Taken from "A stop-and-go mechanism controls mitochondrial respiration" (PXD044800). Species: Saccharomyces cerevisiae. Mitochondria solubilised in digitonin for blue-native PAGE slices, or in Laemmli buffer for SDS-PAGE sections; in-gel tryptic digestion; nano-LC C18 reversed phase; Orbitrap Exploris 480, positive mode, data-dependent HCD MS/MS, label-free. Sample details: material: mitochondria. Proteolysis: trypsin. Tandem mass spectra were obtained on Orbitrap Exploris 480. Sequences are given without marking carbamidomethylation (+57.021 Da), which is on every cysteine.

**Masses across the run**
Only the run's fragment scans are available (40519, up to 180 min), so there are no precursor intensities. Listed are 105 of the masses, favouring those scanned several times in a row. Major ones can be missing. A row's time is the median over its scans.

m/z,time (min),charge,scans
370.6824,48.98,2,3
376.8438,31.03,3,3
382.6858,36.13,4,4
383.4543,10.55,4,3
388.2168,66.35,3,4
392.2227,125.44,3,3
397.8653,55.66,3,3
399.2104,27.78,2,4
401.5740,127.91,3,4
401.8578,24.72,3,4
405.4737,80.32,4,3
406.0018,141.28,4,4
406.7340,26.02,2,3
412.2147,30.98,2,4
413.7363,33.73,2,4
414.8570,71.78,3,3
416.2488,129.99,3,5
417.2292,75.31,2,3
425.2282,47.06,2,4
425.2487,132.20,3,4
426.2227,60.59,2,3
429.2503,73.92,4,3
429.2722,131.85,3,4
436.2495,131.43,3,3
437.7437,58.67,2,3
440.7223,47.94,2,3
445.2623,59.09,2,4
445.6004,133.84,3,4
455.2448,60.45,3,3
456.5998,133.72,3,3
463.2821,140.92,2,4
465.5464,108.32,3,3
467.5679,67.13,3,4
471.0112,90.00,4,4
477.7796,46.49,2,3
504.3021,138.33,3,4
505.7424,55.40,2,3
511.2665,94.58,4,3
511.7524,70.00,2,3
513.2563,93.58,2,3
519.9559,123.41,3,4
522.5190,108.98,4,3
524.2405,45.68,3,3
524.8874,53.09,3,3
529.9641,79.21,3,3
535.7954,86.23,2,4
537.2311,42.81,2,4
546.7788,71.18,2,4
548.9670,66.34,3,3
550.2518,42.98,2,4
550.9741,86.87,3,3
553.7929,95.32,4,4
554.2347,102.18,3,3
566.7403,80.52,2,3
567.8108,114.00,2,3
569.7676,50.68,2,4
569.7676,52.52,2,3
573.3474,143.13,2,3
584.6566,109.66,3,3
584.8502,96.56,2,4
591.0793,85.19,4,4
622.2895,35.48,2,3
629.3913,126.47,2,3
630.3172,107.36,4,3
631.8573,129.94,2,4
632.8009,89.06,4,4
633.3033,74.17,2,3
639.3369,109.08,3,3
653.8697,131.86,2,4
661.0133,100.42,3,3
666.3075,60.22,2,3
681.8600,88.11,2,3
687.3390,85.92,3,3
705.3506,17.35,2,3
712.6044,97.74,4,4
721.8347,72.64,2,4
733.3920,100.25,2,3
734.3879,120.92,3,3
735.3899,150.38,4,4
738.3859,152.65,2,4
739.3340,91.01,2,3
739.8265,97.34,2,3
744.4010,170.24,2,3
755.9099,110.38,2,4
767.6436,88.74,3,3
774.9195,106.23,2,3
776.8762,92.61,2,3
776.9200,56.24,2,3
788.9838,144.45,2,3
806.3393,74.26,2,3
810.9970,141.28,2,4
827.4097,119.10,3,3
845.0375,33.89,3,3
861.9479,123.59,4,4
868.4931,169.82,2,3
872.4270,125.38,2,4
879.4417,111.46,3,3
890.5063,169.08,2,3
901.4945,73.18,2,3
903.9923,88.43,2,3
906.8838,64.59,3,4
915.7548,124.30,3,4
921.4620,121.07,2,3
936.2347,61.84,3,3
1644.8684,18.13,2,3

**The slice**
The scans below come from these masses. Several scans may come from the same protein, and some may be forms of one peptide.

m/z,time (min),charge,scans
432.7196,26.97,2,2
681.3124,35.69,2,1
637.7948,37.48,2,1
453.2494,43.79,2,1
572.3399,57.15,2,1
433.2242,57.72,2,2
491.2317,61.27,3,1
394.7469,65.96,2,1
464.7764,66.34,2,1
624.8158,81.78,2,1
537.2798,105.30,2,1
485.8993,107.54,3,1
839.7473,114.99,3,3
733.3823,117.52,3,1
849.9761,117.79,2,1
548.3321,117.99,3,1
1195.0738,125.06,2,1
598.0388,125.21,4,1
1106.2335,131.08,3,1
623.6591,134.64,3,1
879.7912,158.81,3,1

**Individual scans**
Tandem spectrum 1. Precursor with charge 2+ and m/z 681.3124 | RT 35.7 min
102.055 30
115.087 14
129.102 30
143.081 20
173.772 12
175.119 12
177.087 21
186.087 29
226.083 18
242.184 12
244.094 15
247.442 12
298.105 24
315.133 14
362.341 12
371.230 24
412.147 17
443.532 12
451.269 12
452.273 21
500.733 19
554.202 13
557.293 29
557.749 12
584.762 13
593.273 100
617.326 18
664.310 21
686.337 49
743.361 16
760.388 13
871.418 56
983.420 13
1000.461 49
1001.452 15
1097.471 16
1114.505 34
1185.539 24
Leading candidate: KLEDAEGQENAAS 99%
From: Single-stranded DNA-binding protein RIM1, mitochondrial (RIM1, P32445)
Labelled peaks: 177.087 y2, 242.184 b2, 371.230 b3, 557.293 b5, 686.337 b6, 743.361 b7, 871.418 b8, 1000.461 b9, 500.733 b9²⁺, 1114.505 b10, 557.749 b10²⁺, 1185.539 b11, 593.273 b11²⁺, 1097.471 b10-NH3, 584.762 b11-NH3²⁺, 115.087 internal-AA-CO, 143.081 internal-AA, 186.087 internal-GQ, 226.083 internal-EN-H2O, 244.094 internal-EN, 315.133 internal-EGQ, 102.055 Imm-E

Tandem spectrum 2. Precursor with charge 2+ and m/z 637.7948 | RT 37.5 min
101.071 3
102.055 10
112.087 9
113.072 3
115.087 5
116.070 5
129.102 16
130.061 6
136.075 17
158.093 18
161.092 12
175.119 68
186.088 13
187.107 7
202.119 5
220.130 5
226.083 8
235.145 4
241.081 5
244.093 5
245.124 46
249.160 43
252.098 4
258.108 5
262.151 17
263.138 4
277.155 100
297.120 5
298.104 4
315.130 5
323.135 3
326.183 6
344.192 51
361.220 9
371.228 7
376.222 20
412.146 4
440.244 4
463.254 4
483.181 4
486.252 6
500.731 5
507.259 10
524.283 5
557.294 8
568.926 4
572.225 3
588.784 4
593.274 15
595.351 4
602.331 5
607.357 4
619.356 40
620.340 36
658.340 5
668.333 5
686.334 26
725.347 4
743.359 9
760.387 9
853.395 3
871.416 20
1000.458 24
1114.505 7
Relative to scan 1, the neutral mass is about 87.04 Da lighter. Recurring here: that scan's b5, b6, b7, b8, b9, b9²⁺, b10 and b11²⁺.
Leading candidate: KLEDAEGQENAA 99%
From: Single-stranded DNA-binding protein RIM1, mitochondrial (RIM1, P32445)
Labelled peaks: 161.092 y2, 371.228 b3, 486.252 b4, 557.294 b5, 686.334 b6, 743.359 b7, 871.416 b8, 1000.458 b9, 500.731 b9²⁺, 1114.505 b10, 593.274 b11²⁺, 258.108 y3-NH3, 572.225 y6-NH3, 668.333 b6-H2O, 725.347 b7-H2O, 853.395 b8-H2O, 658.340 a6, 101.071 Imm-Q, 102.055 Imm-E

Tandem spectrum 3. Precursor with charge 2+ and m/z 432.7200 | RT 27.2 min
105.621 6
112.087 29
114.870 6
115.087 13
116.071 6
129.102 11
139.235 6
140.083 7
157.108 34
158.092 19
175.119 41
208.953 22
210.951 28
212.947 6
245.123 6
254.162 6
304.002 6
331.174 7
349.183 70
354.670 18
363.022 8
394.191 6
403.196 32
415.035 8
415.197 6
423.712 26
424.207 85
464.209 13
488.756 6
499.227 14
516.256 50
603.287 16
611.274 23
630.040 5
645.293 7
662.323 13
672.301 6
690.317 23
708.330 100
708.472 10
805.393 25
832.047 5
Leading candidate: RPFDSSR 99%
From: Altered inheritance of mitochondria protein 24, mitochondrial (AIM24, P47127)
Labelled peaks: 175.119 y1, 349.183 y3, 464.209 y4, 611.274 y5, 708.330 y6, 354.670 y6²⁺, 254.162 b2, 516.256 b4, 603.287 b5, 690.317 b6, 157.108 y1-H2O, 158.092 y1-NH3, 245.123 y2-NH3, 331.174 y3-H2O, 499.227 b4-NH3, 662.323 a6, 423.712 p-H2O²⁺, 424.207 p-NH3²⁺, 112.087 Imm-R-NH3

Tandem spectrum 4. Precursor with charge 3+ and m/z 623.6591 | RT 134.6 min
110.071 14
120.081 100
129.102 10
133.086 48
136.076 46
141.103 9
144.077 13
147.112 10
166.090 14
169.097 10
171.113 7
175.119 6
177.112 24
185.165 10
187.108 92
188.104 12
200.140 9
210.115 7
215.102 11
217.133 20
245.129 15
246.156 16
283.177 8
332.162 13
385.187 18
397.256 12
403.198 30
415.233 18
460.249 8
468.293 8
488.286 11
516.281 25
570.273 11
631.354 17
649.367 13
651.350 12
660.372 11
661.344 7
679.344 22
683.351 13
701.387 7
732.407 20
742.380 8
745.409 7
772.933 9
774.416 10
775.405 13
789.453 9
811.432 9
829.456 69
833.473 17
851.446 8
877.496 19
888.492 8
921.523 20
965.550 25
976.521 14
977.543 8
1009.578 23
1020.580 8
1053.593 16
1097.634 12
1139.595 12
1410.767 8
Leading candidate: DVPFSAIYFPTYAHLK 99%
From: Mitochondrial aspartate-glutamate transporter AGC1 (AGC1, Q12482)
Labelled peaks: 147.112 y1, 397.256 y3, 468.293 y4, 631.354 y5, 732.407 y6, 829.456 y7, 415.233 y7²⁺, 976.521 y8, 1139.595 y9, 1410.767 y12, 215.102 b2, 129.102 y1-H2O, 811.432 y7-H2O, 187.108 a2, 217.133 internal-PF-CO, 245.129 internal-PF, 332.162 internal-PFS, 403.198 internal-PFSA, 516.281 internal-PFSAI, 679.344 internal-PFSAIY, 683.351 internal-PTYAHL, 110.071 Imm-H, 120.081 Imm-F, 136.076 Imm-Y

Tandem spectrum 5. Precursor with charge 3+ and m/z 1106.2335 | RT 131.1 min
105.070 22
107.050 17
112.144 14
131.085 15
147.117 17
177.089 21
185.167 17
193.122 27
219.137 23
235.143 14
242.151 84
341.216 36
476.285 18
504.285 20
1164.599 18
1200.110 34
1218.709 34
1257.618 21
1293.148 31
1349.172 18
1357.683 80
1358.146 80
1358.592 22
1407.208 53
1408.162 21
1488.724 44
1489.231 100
Leading candidate: GALVYVEADAANYVFERDDGSKGTTLSLVQK 90%
From: Single-stranded DNA-binding protein RIM1, mitochondrial (RIM1, P32445)
Labelled peaks: 1218.709 y12, 1164.599 y21²⁺, 1200.110 y22²⁺, 1257.618 y23²⁺, 1293.148 y24²⁺, 1357.683 y25²⁺, 1407.208 y26²⁺, 1488.724 y27²⁺, 242.151 b3, 341.216 b4, 504.285 b5, 1349.172 y25-NH3²⁺, 476.285 a5, 1489.231 y27²⁺+i

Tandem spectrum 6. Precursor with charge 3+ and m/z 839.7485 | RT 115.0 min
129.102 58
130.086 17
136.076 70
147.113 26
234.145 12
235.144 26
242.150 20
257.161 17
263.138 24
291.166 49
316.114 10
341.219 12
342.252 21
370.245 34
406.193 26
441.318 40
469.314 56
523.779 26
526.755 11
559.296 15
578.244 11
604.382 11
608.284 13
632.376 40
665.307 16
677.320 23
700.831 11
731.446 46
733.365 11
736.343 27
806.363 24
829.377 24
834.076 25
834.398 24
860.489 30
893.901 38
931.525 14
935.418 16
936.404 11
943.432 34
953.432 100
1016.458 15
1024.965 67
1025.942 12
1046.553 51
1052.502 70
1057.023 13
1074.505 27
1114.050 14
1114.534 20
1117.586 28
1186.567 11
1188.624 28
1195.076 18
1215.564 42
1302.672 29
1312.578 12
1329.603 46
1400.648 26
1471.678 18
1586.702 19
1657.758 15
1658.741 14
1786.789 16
Leading candidate: KGALVYVEADAANYVFERDDGSK 99%
From: Single-stranded DNA-binding protein RIM1, mitochondrial (RIM1, P32445)
Labelled peaks: 147.113 y1, 234.145 y2, 291.166 y3, 406.193 y4, 677.320 y6, 806.363 y7, 953.432 y8, 1052.502 y9, 526.755 y9²⁺, 1215.564 y10, 608.284 y10²⁺, 1329.603 y11, 665.307 y11²⁺, 1400.648 y12, 700.831 y12²⁺, 1471.678 y13, 736.343 y13²⁺, 1586.702 y14, 1657.758 y15, 829.377 y15²⁺, 1786.789 y16, 893.901 y16²⁺, 943.432 y17²⁺, 1024.965 y18²⁺, 1074.505 y19²⁺, 1195.076 y22²⁺, 257.161 b3, 370.245 b4, 469.314 b5, 632.376 b6, 731.446 b7, 860.489 b8, 931.525 b9, 1046.553 b10, 523.779 b10²⁺, 1117.586 b11, 559.296 b11²⁺, 1188.624 b12, 1302.672 b13, 733.365 b14²⁺, 129.102 y1-H2O, 130.086 y1-NH3, 935.418 y8-H2O, 936.404 y8-NH3, 1312.578 y11-NH3, 1016.458 y18-NH3²⁺, 342.252 a4, 441.318 a5, 604.382 a6, 834.076 p-NH3³⁺, 235.144 internal-VY-CO, 242.150 internal-GAL, 263.138 internal-VY, 316.114 internal-EAD, 341.219 internal-GALV, 136.076 Imm-Y

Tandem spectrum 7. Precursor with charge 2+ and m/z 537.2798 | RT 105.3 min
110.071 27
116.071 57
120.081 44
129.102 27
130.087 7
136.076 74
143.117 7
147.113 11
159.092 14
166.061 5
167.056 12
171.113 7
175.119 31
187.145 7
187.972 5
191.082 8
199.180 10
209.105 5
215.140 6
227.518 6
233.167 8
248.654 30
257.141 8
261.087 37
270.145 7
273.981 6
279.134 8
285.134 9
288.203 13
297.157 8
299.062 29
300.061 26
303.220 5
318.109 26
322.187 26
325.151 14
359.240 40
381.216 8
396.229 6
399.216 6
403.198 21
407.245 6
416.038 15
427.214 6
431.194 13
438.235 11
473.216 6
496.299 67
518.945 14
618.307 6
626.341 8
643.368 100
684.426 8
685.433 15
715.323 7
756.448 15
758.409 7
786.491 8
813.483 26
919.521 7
Leading candidate: YN(-nh3)GIFHAIR 70%; alternatively other 30%
From: Mitochondrial aspartate-glutamate transporter AGC1 (AGC1, Q12482), if the peptide is right
Labelled peaks: 175.119 y1, 288.203 y2, 359.240 y3, 496.299 y4, 248.654 y4²⁺, 643.368 y5, 322.187 y5²⁺, 756.448 y6, 407.245 y7²⁺, 261.087 b2, 318.109 b3, 431.194 b4, 715.323 b6, 626.341 y5-NH3, 403.198 a4, 143.117 internal-GI-CO, 171.113 internal-GI, 209.105 internal-HA, 257.141 internal-FH-CO, 285.134 internal-FH, 110.071 Imm-H, 120.081 Imm-F, 136.076 Imm-Y

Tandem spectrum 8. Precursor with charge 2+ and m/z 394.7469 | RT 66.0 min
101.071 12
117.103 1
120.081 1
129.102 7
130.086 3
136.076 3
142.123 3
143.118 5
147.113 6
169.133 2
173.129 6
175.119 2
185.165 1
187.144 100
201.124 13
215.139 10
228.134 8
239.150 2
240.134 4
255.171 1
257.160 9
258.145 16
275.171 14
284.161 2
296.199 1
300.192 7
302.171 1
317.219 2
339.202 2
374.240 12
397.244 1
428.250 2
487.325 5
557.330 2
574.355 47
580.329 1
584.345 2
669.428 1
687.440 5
Leading candidate: TLSLVQK 99%
From: Single-stranded DNA-binding protein RIM1, mitochondrial (RIM1, P32445) (or a close relative)
Labelled peaks: 147.113 y1, 275.171 y2, 374.240 y3, 487.325 y4, 574.355 y5, 687.440 y6, 215.139 b2, 302.171 b3, 129.102 y1-H2O, 130.086 y1-NH3, 257.160 y2-H2O, 258.145 y2-NH3, 557.330 y5-NH3, 669.428 y6-H2O, 284.161 b3-H2O, 397.244 b4-H2O, 187.144 a2, 173.129 internal-LS-CO, 201.124 internal-LS, 228.134 internal-VQ, 300.192 internal-SLV, 428.250 internal-SLVQ, 101.071 Imm-Q

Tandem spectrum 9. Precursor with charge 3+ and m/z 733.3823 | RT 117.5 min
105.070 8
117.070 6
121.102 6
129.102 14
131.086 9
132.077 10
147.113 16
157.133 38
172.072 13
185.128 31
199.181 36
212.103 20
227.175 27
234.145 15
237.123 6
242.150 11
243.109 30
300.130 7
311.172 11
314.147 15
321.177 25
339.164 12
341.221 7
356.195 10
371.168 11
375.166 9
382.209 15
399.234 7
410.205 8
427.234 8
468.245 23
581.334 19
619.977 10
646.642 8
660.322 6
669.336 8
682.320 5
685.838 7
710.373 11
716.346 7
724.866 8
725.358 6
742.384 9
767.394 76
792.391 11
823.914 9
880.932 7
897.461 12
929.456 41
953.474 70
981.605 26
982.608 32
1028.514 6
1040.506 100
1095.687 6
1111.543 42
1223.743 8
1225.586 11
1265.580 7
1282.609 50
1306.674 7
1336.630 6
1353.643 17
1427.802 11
Leading candidate: ILNPNYLNDLVHQM(ox)ELQK 99%
From: Mitochondrial aspartate-glutamate transporter AGC1 (AGC1, Q12482)
Labelled peaks: 147.113 y1, 792.391 y6, 929.456 y7, 1028.514 y8, 685.838 y11²⁺, 742.384 y12²⁺, 823.914 y13²⁺, 880.932 y14²⁺, 619.977 y15³⁺, 227.175 b2, 341.221 b3, 129.102 y1-H2O, 1306.674 y11-CH4SO, 1353.643 y11-NH3, 1040.506 b9-NH3, 953.474 b16-H2O²⁺, 199.181 a2, 375.166 internal-PNY

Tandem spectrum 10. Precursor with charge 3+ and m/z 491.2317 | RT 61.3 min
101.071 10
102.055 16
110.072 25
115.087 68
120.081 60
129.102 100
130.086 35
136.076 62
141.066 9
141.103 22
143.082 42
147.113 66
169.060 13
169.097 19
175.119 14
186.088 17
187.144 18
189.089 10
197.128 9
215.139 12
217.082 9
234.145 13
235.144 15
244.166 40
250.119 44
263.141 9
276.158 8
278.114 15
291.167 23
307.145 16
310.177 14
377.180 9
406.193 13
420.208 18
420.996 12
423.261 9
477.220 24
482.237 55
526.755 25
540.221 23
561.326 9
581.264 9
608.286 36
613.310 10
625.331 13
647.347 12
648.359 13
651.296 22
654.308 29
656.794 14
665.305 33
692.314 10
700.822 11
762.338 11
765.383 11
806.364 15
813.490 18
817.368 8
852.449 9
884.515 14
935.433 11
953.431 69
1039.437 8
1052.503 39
Compared with scan 6, this peptide measures about 1045.55 Da lighter. Recurring here: scan 6's y4, y7, y8, y9, y9²⁺, y10²⁺, y11²⁺ and y12²⁺.
Leading candidate: AANYVFERDDGSK 99%
From: Single-stranded DNA-binding protein RIM1, mitochondrial (RIM1, P32445)
Labelled peaks: 147.113 y1, 234.145 y2, 291.167 y3, 406.193 y4, 806.364 y7, 953.431 y8, 477.220 y8²⁺, 1052.503 y9, 526.755 y9²⁺, 608.286 y10²⁺, 665.305 y11²⁺, 700.822 y12²⁺, 143.082 b2, 129.102 y1-H2O, 130.086 y1-NH3, 656.794 y11-NH3²⁺, 692.314 y12-NH3²⁺, 115.087 a2, 186.088 internal-AN, 235.144 internal-YV-CO, 250.119 internal-NY-CO, 263.141 internal-YV, 278.114 internal-NY, 377.180 internal-NYV, 102.055 Imm-E, 120.081 Imm-F, 136.076 Imm-Y

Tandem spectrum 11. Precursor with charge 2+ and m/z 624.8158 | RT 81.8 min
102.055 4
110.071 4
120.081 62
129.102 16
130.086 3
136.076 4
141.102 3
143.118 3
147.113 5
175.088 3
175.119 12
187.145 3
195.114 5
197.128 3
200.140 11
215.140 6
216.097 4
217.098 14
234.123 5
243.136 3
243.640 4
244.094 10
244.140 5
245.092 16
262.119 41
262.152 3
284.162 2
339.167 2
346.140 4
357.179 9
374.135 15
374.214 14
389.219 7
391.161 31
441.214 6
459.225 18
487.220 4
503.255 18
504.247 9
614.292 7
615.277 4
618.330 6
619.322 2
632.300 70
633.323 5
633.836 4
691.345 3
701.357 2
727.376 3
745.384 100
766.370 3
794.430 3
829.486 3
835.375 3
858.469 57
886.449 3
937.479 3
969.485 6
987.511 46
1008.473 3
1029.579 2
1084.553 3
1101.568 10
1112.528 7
Leading candidate: FNELIEEAQR 99%
From: Protein MRG3-like (YKL133C, P36066)
Labelled peaks: 175.119 y1, 374.214 y3, 503.255 y4, 632.300 y5, 745.384 y6, 858.469 y7, 987.511 y8, 262.119 b2, 391.161 b3, 504.247 b4, 614.292 y5-H2O, 615.277 y5-NH3, 727.376 y6-H2O, 245.092 b2-NH3, 374.135 b3-NH3, 487.220 b4-NH3, 234.123 a2, 215.140 internal-EL-CO, 216.097 internal-NE-CO, 243.136 internal-EL, 244.094 internal-NE, 339.167 internal-NEL-H2O, 357.179 internal-NEL, 102.055 Imm-E, 120.081 Imm-F

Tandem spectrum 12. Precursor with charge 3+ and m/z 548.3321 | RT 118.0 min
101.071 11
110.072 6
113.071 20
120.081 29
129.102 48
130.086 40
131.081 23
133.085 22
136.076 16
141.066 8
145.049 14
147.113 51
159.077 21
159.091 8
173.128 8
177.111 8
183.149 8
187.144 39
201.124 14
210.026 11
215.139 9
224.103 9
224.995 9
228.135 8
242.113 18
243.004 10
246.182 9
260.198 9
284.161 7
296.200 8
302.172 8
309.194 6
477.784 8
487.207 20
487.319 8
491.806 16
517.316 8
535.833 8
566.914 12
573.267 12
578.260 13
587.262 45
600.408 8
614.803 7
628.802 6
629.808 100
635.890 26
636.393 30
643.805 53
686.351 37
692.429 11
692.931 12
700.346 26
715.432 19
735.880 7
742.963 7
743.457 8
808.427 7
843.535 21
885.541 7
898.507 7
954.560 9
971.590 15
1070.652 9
Leading candidate: GTTLSLVQKDINLLK 99%
From: Single-stranded DNA-binding protein RIM1, mitochondrial (RIM1, P32445)
Labelled peaks: 147.113 y1, 260.198 y2, 187.144 y3²⁺, 487.319 y4, 600.408 y5, 715.432 y6, 843.535 y7, 971.590 y8, 1070.652 y9, 535.833 y9²⁺, 635.890 y11²⁺, 692.429 y12²⁺, 742.963 y13²⁺, 159.077 b2, 129.102 y1-H2O, 130.086 y1-NH3, 954.560 y8-NH3, 477.784 y8-NH3²⁺, 141.066 b2-H2O, 242.113 b3-H2O, 131.081 a2, 284.161 internal-TLS-H2O, 302.172 internal-TLS, 101.071 Imm-Q, 636.393 y11²⁺+i, 692.931 y12²⁺+i

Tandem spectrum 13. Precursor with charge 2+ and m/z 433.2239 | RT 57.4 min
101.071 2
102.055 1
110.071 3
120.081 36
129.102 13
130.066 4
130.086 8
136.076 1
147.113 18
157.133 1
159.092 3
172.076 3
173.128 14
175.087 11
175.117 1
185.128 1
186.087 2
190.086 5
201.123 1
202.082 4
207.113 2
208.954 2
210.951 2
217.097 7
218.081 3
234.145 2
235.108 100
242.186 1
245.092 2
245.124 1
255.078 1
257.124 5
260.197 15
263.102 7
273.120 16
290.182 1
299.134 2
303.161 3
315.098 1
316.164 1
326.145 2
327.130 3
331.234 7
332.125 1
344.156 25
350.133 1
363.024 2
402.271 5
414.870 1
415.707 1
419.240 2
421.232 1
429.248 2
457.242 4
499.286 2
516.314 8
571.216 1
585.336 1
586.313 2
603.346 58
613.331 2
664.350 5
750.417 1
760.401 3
Leading candidate: DFSNAAIK 99%
From: Mitochondrial nuclease (NUC1, P08466)
Labelled peaks: 147.113 y1, 260.197 y2, 331.234 y3, 402.271 y4, 516.314 y5, 603.346 y6, 750.417 y7, 263.102 b2, 350.133 b3, 129.102 y1-H2O, 130.086 y1-NH3, 242.186 y2-H2O, 499.286 y5-NH3, 585.336 y6-H2O, 245.092 b2-H2O, 332.125 b3-H2O, 235.108 a2, 157.133 internal-AI-CO, 185.128 internal-AI, 186.087 internal-NA, 202.082 internal-SN, 257.124 internal-NAA, 273.120 internal-SNA, 344.156 internal-SNAA, 120.081 Imm-F

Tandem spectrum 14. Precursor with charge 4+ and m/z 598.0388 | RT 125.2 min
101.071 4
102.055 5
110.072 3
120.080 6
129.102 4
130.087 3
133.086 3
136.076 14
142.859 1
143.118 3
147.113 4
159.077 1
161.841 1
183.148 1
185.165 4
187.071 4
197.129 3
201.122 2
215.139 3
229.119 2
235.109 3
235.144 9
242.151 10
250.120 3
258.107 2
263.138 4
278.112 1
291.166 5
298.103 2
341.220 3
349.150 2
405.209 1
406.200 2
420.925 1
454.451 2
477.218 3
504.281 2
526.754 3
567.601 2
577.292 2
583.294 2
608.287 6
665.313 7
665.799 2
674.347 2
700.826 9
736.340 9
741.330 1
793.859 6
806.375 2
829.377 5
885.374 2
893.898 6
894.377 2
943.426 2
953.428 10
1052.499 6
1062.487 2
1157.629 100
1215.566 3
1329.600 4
Relative to scan 6, this peptide measures about 128.10 Da lighter. Recurring here: that scan's y10²⁺, y11, y11²⁺, y12²⁺, y13²⁺, y15²⁺, y16²⁺ and y17²⁺. Shifted by that mass: that scan's b4 to 242.151 (b3 here), b5 to 341.220 (b4 here), b6 to 504.281 (b5 here).
Leading candidate: GALVYVEADAANYVFERDDGSK 99%
From: Single-stranded DNA-binding protein RIM1, mitochondrial (RIM1, P32445)
Labelled peaks: 147.113 y1, 291.166 y3, 406.200 y4, 806.375 y7, 953.428 y8, 477.218 y8²⁺, 1052.499 y9, 526.754 y9²⁺, 1215.566 y10, 608.287 y10²⁺, 1329.600 y11, 665.313 y11²⁺, 700.826 y12²⁺, 736.340 y13²⁺, 793.859 y14²⁺, 829.377 y15²⁺, 893.898 y16²⁺, 943.426 y17²⁺, 242.151 b3, 341.220 b4, 504.281 b5, 129.102 y1-H2O, 130.087 y1-NH3, 885.374 y16-NH3²⁺, 101.071 a2, 159.077 internal-AD-CO, 187.071 internal-AD, 201.122 internal-VE-CO, 229.119 internal-VE, 235.144 internal-VY-CO, 250.120 internal-NY-CO, 258.107 internal-ADA, 263.138 internal-VY, 278.112 internal-NY, 349.150 internal-ANY, 102.055 Imm-E, 120.080 Imm-F, 136.076 Imm-Y

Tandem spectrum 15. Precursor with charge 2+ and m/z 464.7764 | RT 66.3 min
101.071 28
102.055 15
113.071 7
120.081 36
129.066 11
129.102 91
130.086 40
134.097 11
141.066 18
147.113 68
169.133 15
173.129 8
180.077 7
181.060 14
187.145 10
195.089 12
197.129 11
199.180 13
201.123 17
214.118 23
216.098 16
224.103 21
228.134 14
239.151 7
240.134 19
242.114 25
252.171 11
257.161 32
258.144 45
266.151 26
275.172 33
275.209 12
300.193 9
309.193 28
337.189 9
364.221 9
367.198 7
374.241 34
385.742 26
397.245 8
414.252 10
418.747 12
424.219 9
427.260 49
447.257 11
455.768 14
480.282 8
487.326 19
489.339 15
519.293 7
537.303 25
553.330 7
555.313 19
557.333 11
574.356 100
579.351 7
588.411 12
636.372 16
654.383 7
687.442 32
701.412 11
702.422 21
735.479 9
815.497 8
Compared with scan 8, this peptide measures about 140.06 Da heavier. The peaks in common include that scan's y1, y2, y3, y4, y5 and y6.
Leading candidate: GT(-h2o)TLSLVQK 60%; alternatively GTT(-h2o)LSLVQK 30%
From: Single-stranded DNA-binding protein RIM1, mitochondrial (RIM1, P32445)
Labelled peaks (top candidate): 147.113 y1, 275.172 y2, 374.241 y3, 487.326 y4, 574.356 y5, 687.442 y6, 141.066 b2, 242.114 b3, 555.313 b6, 654.383 b7, 129.102 y1-H2O, 130.086 y1-NH3, 257.161 y2-H2O, 258.144 y2-NH3, 557.333 y5-NH3, 385.742 y7-H2O²⁺, 427.260 y8-H2O²⁺, 224.103 b3-H2O, 337.189 b4-H2O, 424.219 b5-H2O, 537.303 b6-H2O, 636.372 b7-H2O, 113.071 a2, 214.118 a3, 455.768 p-H2O²⁺, 173.129 internal-LS-CO, 201.123 internal-LS, 228.134 internal-VQ, 300.193 internal-SLV, 101.071 Imm-Q

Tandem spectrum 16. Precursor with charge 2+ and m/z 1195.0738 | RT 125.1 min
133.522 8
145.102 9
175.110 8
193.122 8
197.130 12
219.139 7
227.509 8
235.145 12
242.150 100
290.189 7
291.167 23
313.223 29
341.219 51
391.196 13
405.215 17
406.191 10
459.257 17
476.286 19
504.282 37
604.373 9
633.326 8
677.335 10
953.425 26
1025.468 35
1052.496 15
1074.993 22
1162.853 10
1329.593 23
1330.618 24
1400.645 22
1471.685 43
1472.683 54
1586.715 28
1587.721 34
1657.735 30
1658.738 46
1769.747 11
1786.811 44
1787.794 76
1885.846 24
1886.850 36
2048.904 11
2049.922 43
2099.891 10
Same neutral mass as scan 14, in a different charge state and at about the same time. The peaks in common include scan 14's b3, b4, b5, y3, y4, y8, y9 and y11.
Leading candidate: GALVYVEADAANYVFERDDGSK 99%
From: Single-stranded DNA-binding protein RIM1, mitochondrial (RIM1, P32445)
Labelled peaks: 291.167 y3, 406.191 y4, 953.425 y8, 1052.496 y9, 1329.593 y11, 1400.645 y12, 1471.685 y13, 1586.715 y14, 1657.735 y15, 1786.811 y16, 1885.846 y17, 2048.904 y18, 242.150 b3, 341.219 b4, 504.282 b5, 1769.747 y16-NH3, 313.223 a4, 476.286 a5, 1472.683 y13+i, 1587.721 y14+i, 1658.738 y15+i, 1886.850 y17+i

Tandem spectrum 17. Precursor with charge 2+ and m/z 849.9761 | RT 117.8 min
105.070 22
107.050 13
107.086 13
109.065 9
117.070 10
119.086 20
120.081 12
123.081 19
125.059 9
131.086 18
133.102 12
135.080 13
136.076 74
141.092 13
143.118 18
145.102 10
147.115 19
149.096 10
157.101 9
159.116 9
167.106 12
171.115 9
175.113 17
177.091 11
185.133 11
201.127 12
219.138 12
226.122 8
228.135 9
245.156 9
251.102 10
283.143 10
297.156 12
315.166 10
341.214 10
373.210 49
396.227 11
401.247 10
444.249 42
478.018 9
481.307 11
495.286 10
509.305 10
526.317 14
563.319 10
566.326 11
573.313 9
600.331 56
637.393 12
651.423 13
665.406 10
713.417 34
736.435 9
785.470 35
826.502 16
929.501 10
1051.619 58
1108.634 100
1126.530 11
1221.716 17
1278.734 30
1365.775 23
Leading candidate: GLYSGLGPQLIGVAPEK 99%
From: Mitochondrial aspartate-glutamate transporter AGC1 (AGC1, Q12482)
Labelled peaks: 147.115 y1, 373.210 y3, 444.249 y4, 600.331 y6, 713.417 y7, 826.502 y8, 1051.619 y10, 526.317 y10²⁺, 1108.634 y11, 1221.716 y12, 1278.734 y13, 1365.775 y14, 171.115 b2, 573.313 b6-H2O, 143.118 a2, 228.135 internal-GLG, 251.102 internal-YS, 283.143 internal-GPQ, 315.166 internal-SGLG, 396.227 internal-LGPQ, 509.305 internal-PQLIG, 136.076 Imm-Y

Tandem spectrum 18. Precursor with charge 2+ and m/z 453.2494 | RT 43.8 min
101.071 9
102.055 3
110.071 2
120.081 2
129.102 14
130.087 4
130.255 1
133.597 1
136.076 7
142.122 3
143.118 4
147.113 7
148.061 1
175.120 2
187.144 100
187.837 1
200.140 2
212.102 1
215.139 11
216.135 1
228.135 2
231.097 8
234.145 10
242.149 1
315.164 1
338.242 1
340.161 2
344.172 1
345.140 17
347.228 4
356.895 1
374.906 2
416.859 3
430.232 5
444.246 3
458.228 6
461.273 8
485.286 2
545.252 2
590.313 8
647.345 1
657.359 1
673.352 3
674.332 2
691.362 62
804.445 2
Leading candidate: TITENISK 99%
From: MIOREX complex component 10 (MRX10, Q05648)
Labelled peaks: 147.113 y1, 234.145 y2, 347.228 y3, 461.273 y4, 590.313 y5, 691.362 y6, 804.445 y7, 215.139 b2, 129.102 y1-H2O, 130.087 y1-NH3, 216.135 y2-H2O, 673.352 y6-H2O, 674.332 y6-NH3, 187.144 a2, 444.246 p-H2O²⁺, 200.140 internal-NI-CO, 228.135 internal-NI, 231.097 internal-TE, 315.164 internal-NIS, 345.140 internal-TEN, 102.055 Imm-E

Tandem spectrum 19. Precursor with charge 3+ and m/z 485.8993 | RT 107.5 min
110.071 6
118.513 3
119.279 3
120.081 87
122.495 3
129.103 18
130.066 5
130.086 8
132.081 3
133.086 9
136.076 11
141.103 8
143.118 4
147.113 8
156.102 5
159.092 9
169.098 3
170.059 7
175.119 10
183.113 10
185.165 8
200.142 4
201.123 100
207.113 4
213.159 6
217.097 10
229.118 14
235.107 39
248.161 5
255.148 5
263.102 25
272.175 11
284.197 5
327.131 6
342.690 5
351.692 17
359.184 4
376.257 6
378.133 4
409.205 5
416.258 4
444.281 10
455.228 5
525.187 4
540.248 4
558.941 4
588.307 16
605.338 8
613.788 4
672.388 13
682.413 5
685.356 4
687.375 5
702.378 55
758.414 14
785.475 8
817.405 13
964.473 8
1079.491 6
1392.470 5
Leading candidate: DLFDFDPNDKTK at M+1 99%
From: Mitochondrial aspartate-glutamate transporter AGC1 (AGC1, Q12482)
Labelled peaks: 147.113 y1, 248.161 y2, 376.257 y3, 702.378 y6, 351.692 y6²⁺, 817.405 y7, 409.205 y7²⁺, 964.473 y8, 1079.491 y9, 540.248 y9²⁺, 613.788 y10²⁺, 229.118 b2, 129.103 y1-H2O, 130.086 y1-NH3, 685.356 y6-NH3, 342.690 y6-H2O²⁺, 201.123 a2, 235.107 internal-FD-CO, 263.102 internal-FD, 327.131 internal-DPN, 455.228 internal-PNDK, 120.081 Imm-F

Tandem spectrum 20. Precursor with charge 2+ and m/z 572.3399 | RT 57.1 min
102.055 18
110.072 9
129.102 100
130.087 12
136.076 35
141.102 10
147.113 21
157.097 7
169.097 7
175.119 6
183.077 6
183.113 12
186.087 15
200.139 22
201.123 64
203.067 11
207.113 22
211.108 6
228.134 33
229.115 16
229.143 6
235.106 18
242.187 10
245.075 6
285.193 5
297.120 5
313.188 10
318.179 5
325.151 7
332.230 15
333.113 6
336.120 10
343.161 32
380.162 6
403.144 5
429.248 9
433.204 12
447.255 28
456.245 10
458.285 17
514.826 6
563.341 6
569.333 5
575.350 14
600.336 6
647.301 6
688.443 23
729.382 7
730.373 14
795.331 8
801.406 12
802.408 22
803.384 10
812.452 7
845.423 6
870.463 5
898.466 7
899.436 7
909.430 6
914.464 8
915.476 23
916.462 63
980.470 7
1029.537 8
Leading candidate: DINLLKN(deam)GKK 99%
From: Single-stranded DNA-binding protein RIM1, mitochondrial (RIM1, P32445)
Labelled peaks: 147.113 y1, 332.230 y3, 447.255 y4, 575.350 y5, 688.443 y6, 458.285 y8²⁺, 514.826 y9²⁺, 229.115 b2, 343.161 b3, 456.245 b4, 569.333 b5, 812.452 b7, 129.102 y1-H2O, 130.087 y1-NH3, 429.248 y4-H2O, 211.108 b2-H2O, 325.151 b3-H2O, 201.123 a2, 563.341 p-H2O²⁺

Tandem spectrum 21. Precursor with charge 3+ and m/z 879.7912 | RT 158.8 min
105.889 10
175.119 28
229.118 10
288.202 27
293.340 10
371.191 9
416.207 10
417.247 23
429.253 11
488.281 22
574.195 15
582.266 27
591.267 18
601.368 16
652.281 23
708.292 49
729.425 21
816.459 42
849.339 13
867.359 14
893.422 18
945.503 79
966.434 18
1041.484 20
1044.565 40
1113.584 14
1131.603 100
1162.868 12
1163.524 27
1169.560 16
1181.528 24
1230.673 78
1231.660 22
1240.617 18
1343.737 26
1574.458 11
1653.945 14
Leading candidate: not identified

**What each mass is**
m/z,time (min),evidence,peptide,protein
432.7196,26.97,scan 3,RPFDSSR,AIM24
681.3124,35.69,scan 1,KLEDAEGQENAAS,RIM1
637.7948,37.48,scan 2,KLEDAEGQENAA,RIM1
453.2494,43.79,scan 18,TITENISK,MRX10
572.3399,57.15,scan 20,DINLLKN(deam)GKK,RIM1
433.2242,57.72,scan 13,DFSNAAIK,NUC1
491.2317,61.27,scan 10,AANYVFERDDGSK,RIM1
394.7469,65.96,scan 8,TLSLVQK,RIM1 (or a close relative)
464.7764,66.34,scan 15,GT(-h2o)TLSLVQK (site uncertain),RIM1
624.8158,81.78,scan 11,FNELIEEAQR,YKL133C
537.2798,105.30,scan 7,YN(-nh3)GIFHAIR (uncertain),"AGC1, if the peptide is right"
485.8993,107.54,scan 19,DLFDFDPNDKTK at M+1,AGC1
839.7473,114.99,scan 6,KGALVYVEADAANYVFERDDGSK,RIM1
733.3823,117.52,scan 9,ILNPNYLNDLVHQM(ox)ELQK,AGC1
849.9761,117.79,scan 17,GLYSGLGPQLIGVAPEK,AGC1
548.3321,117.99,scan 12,GTTLSLVQKDINLLK,RIM1
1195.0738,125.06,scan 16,GALVYVEADAANYVFERDDGSK,RIM1
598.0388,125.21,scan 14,GALVYVEADAANYVFERDDGSK,RIM1
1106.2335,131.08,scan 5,GALVYVEADAANYVFERDDGSKGTTLSLVQK,RIM1
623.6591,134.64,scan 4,DVPFSAIYFPTYAHLK,AGC1
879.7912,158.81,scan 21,no label,-

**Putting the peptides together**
- Scans 1, 2, 5, 6, 8, 10, 12, 14, 15, 16 and 20: 10 peptides of Single-stranded DNA-binding protein RIM1, mitochondrial (RIM1, P32445). These scans cover residues 80-133 of its 135 residues. 1 of the peptides could also come from a close relative.
- Scans 4, 9, 17 and 19: 4 peptides of Mitochondrial aspartate-glutamate transporter AGC1 (AGC1, Q12482). These scans cover residues 495-512, 585-601, 693-708 and 710-721 of its 902 residues. Scan 7 may belong here too.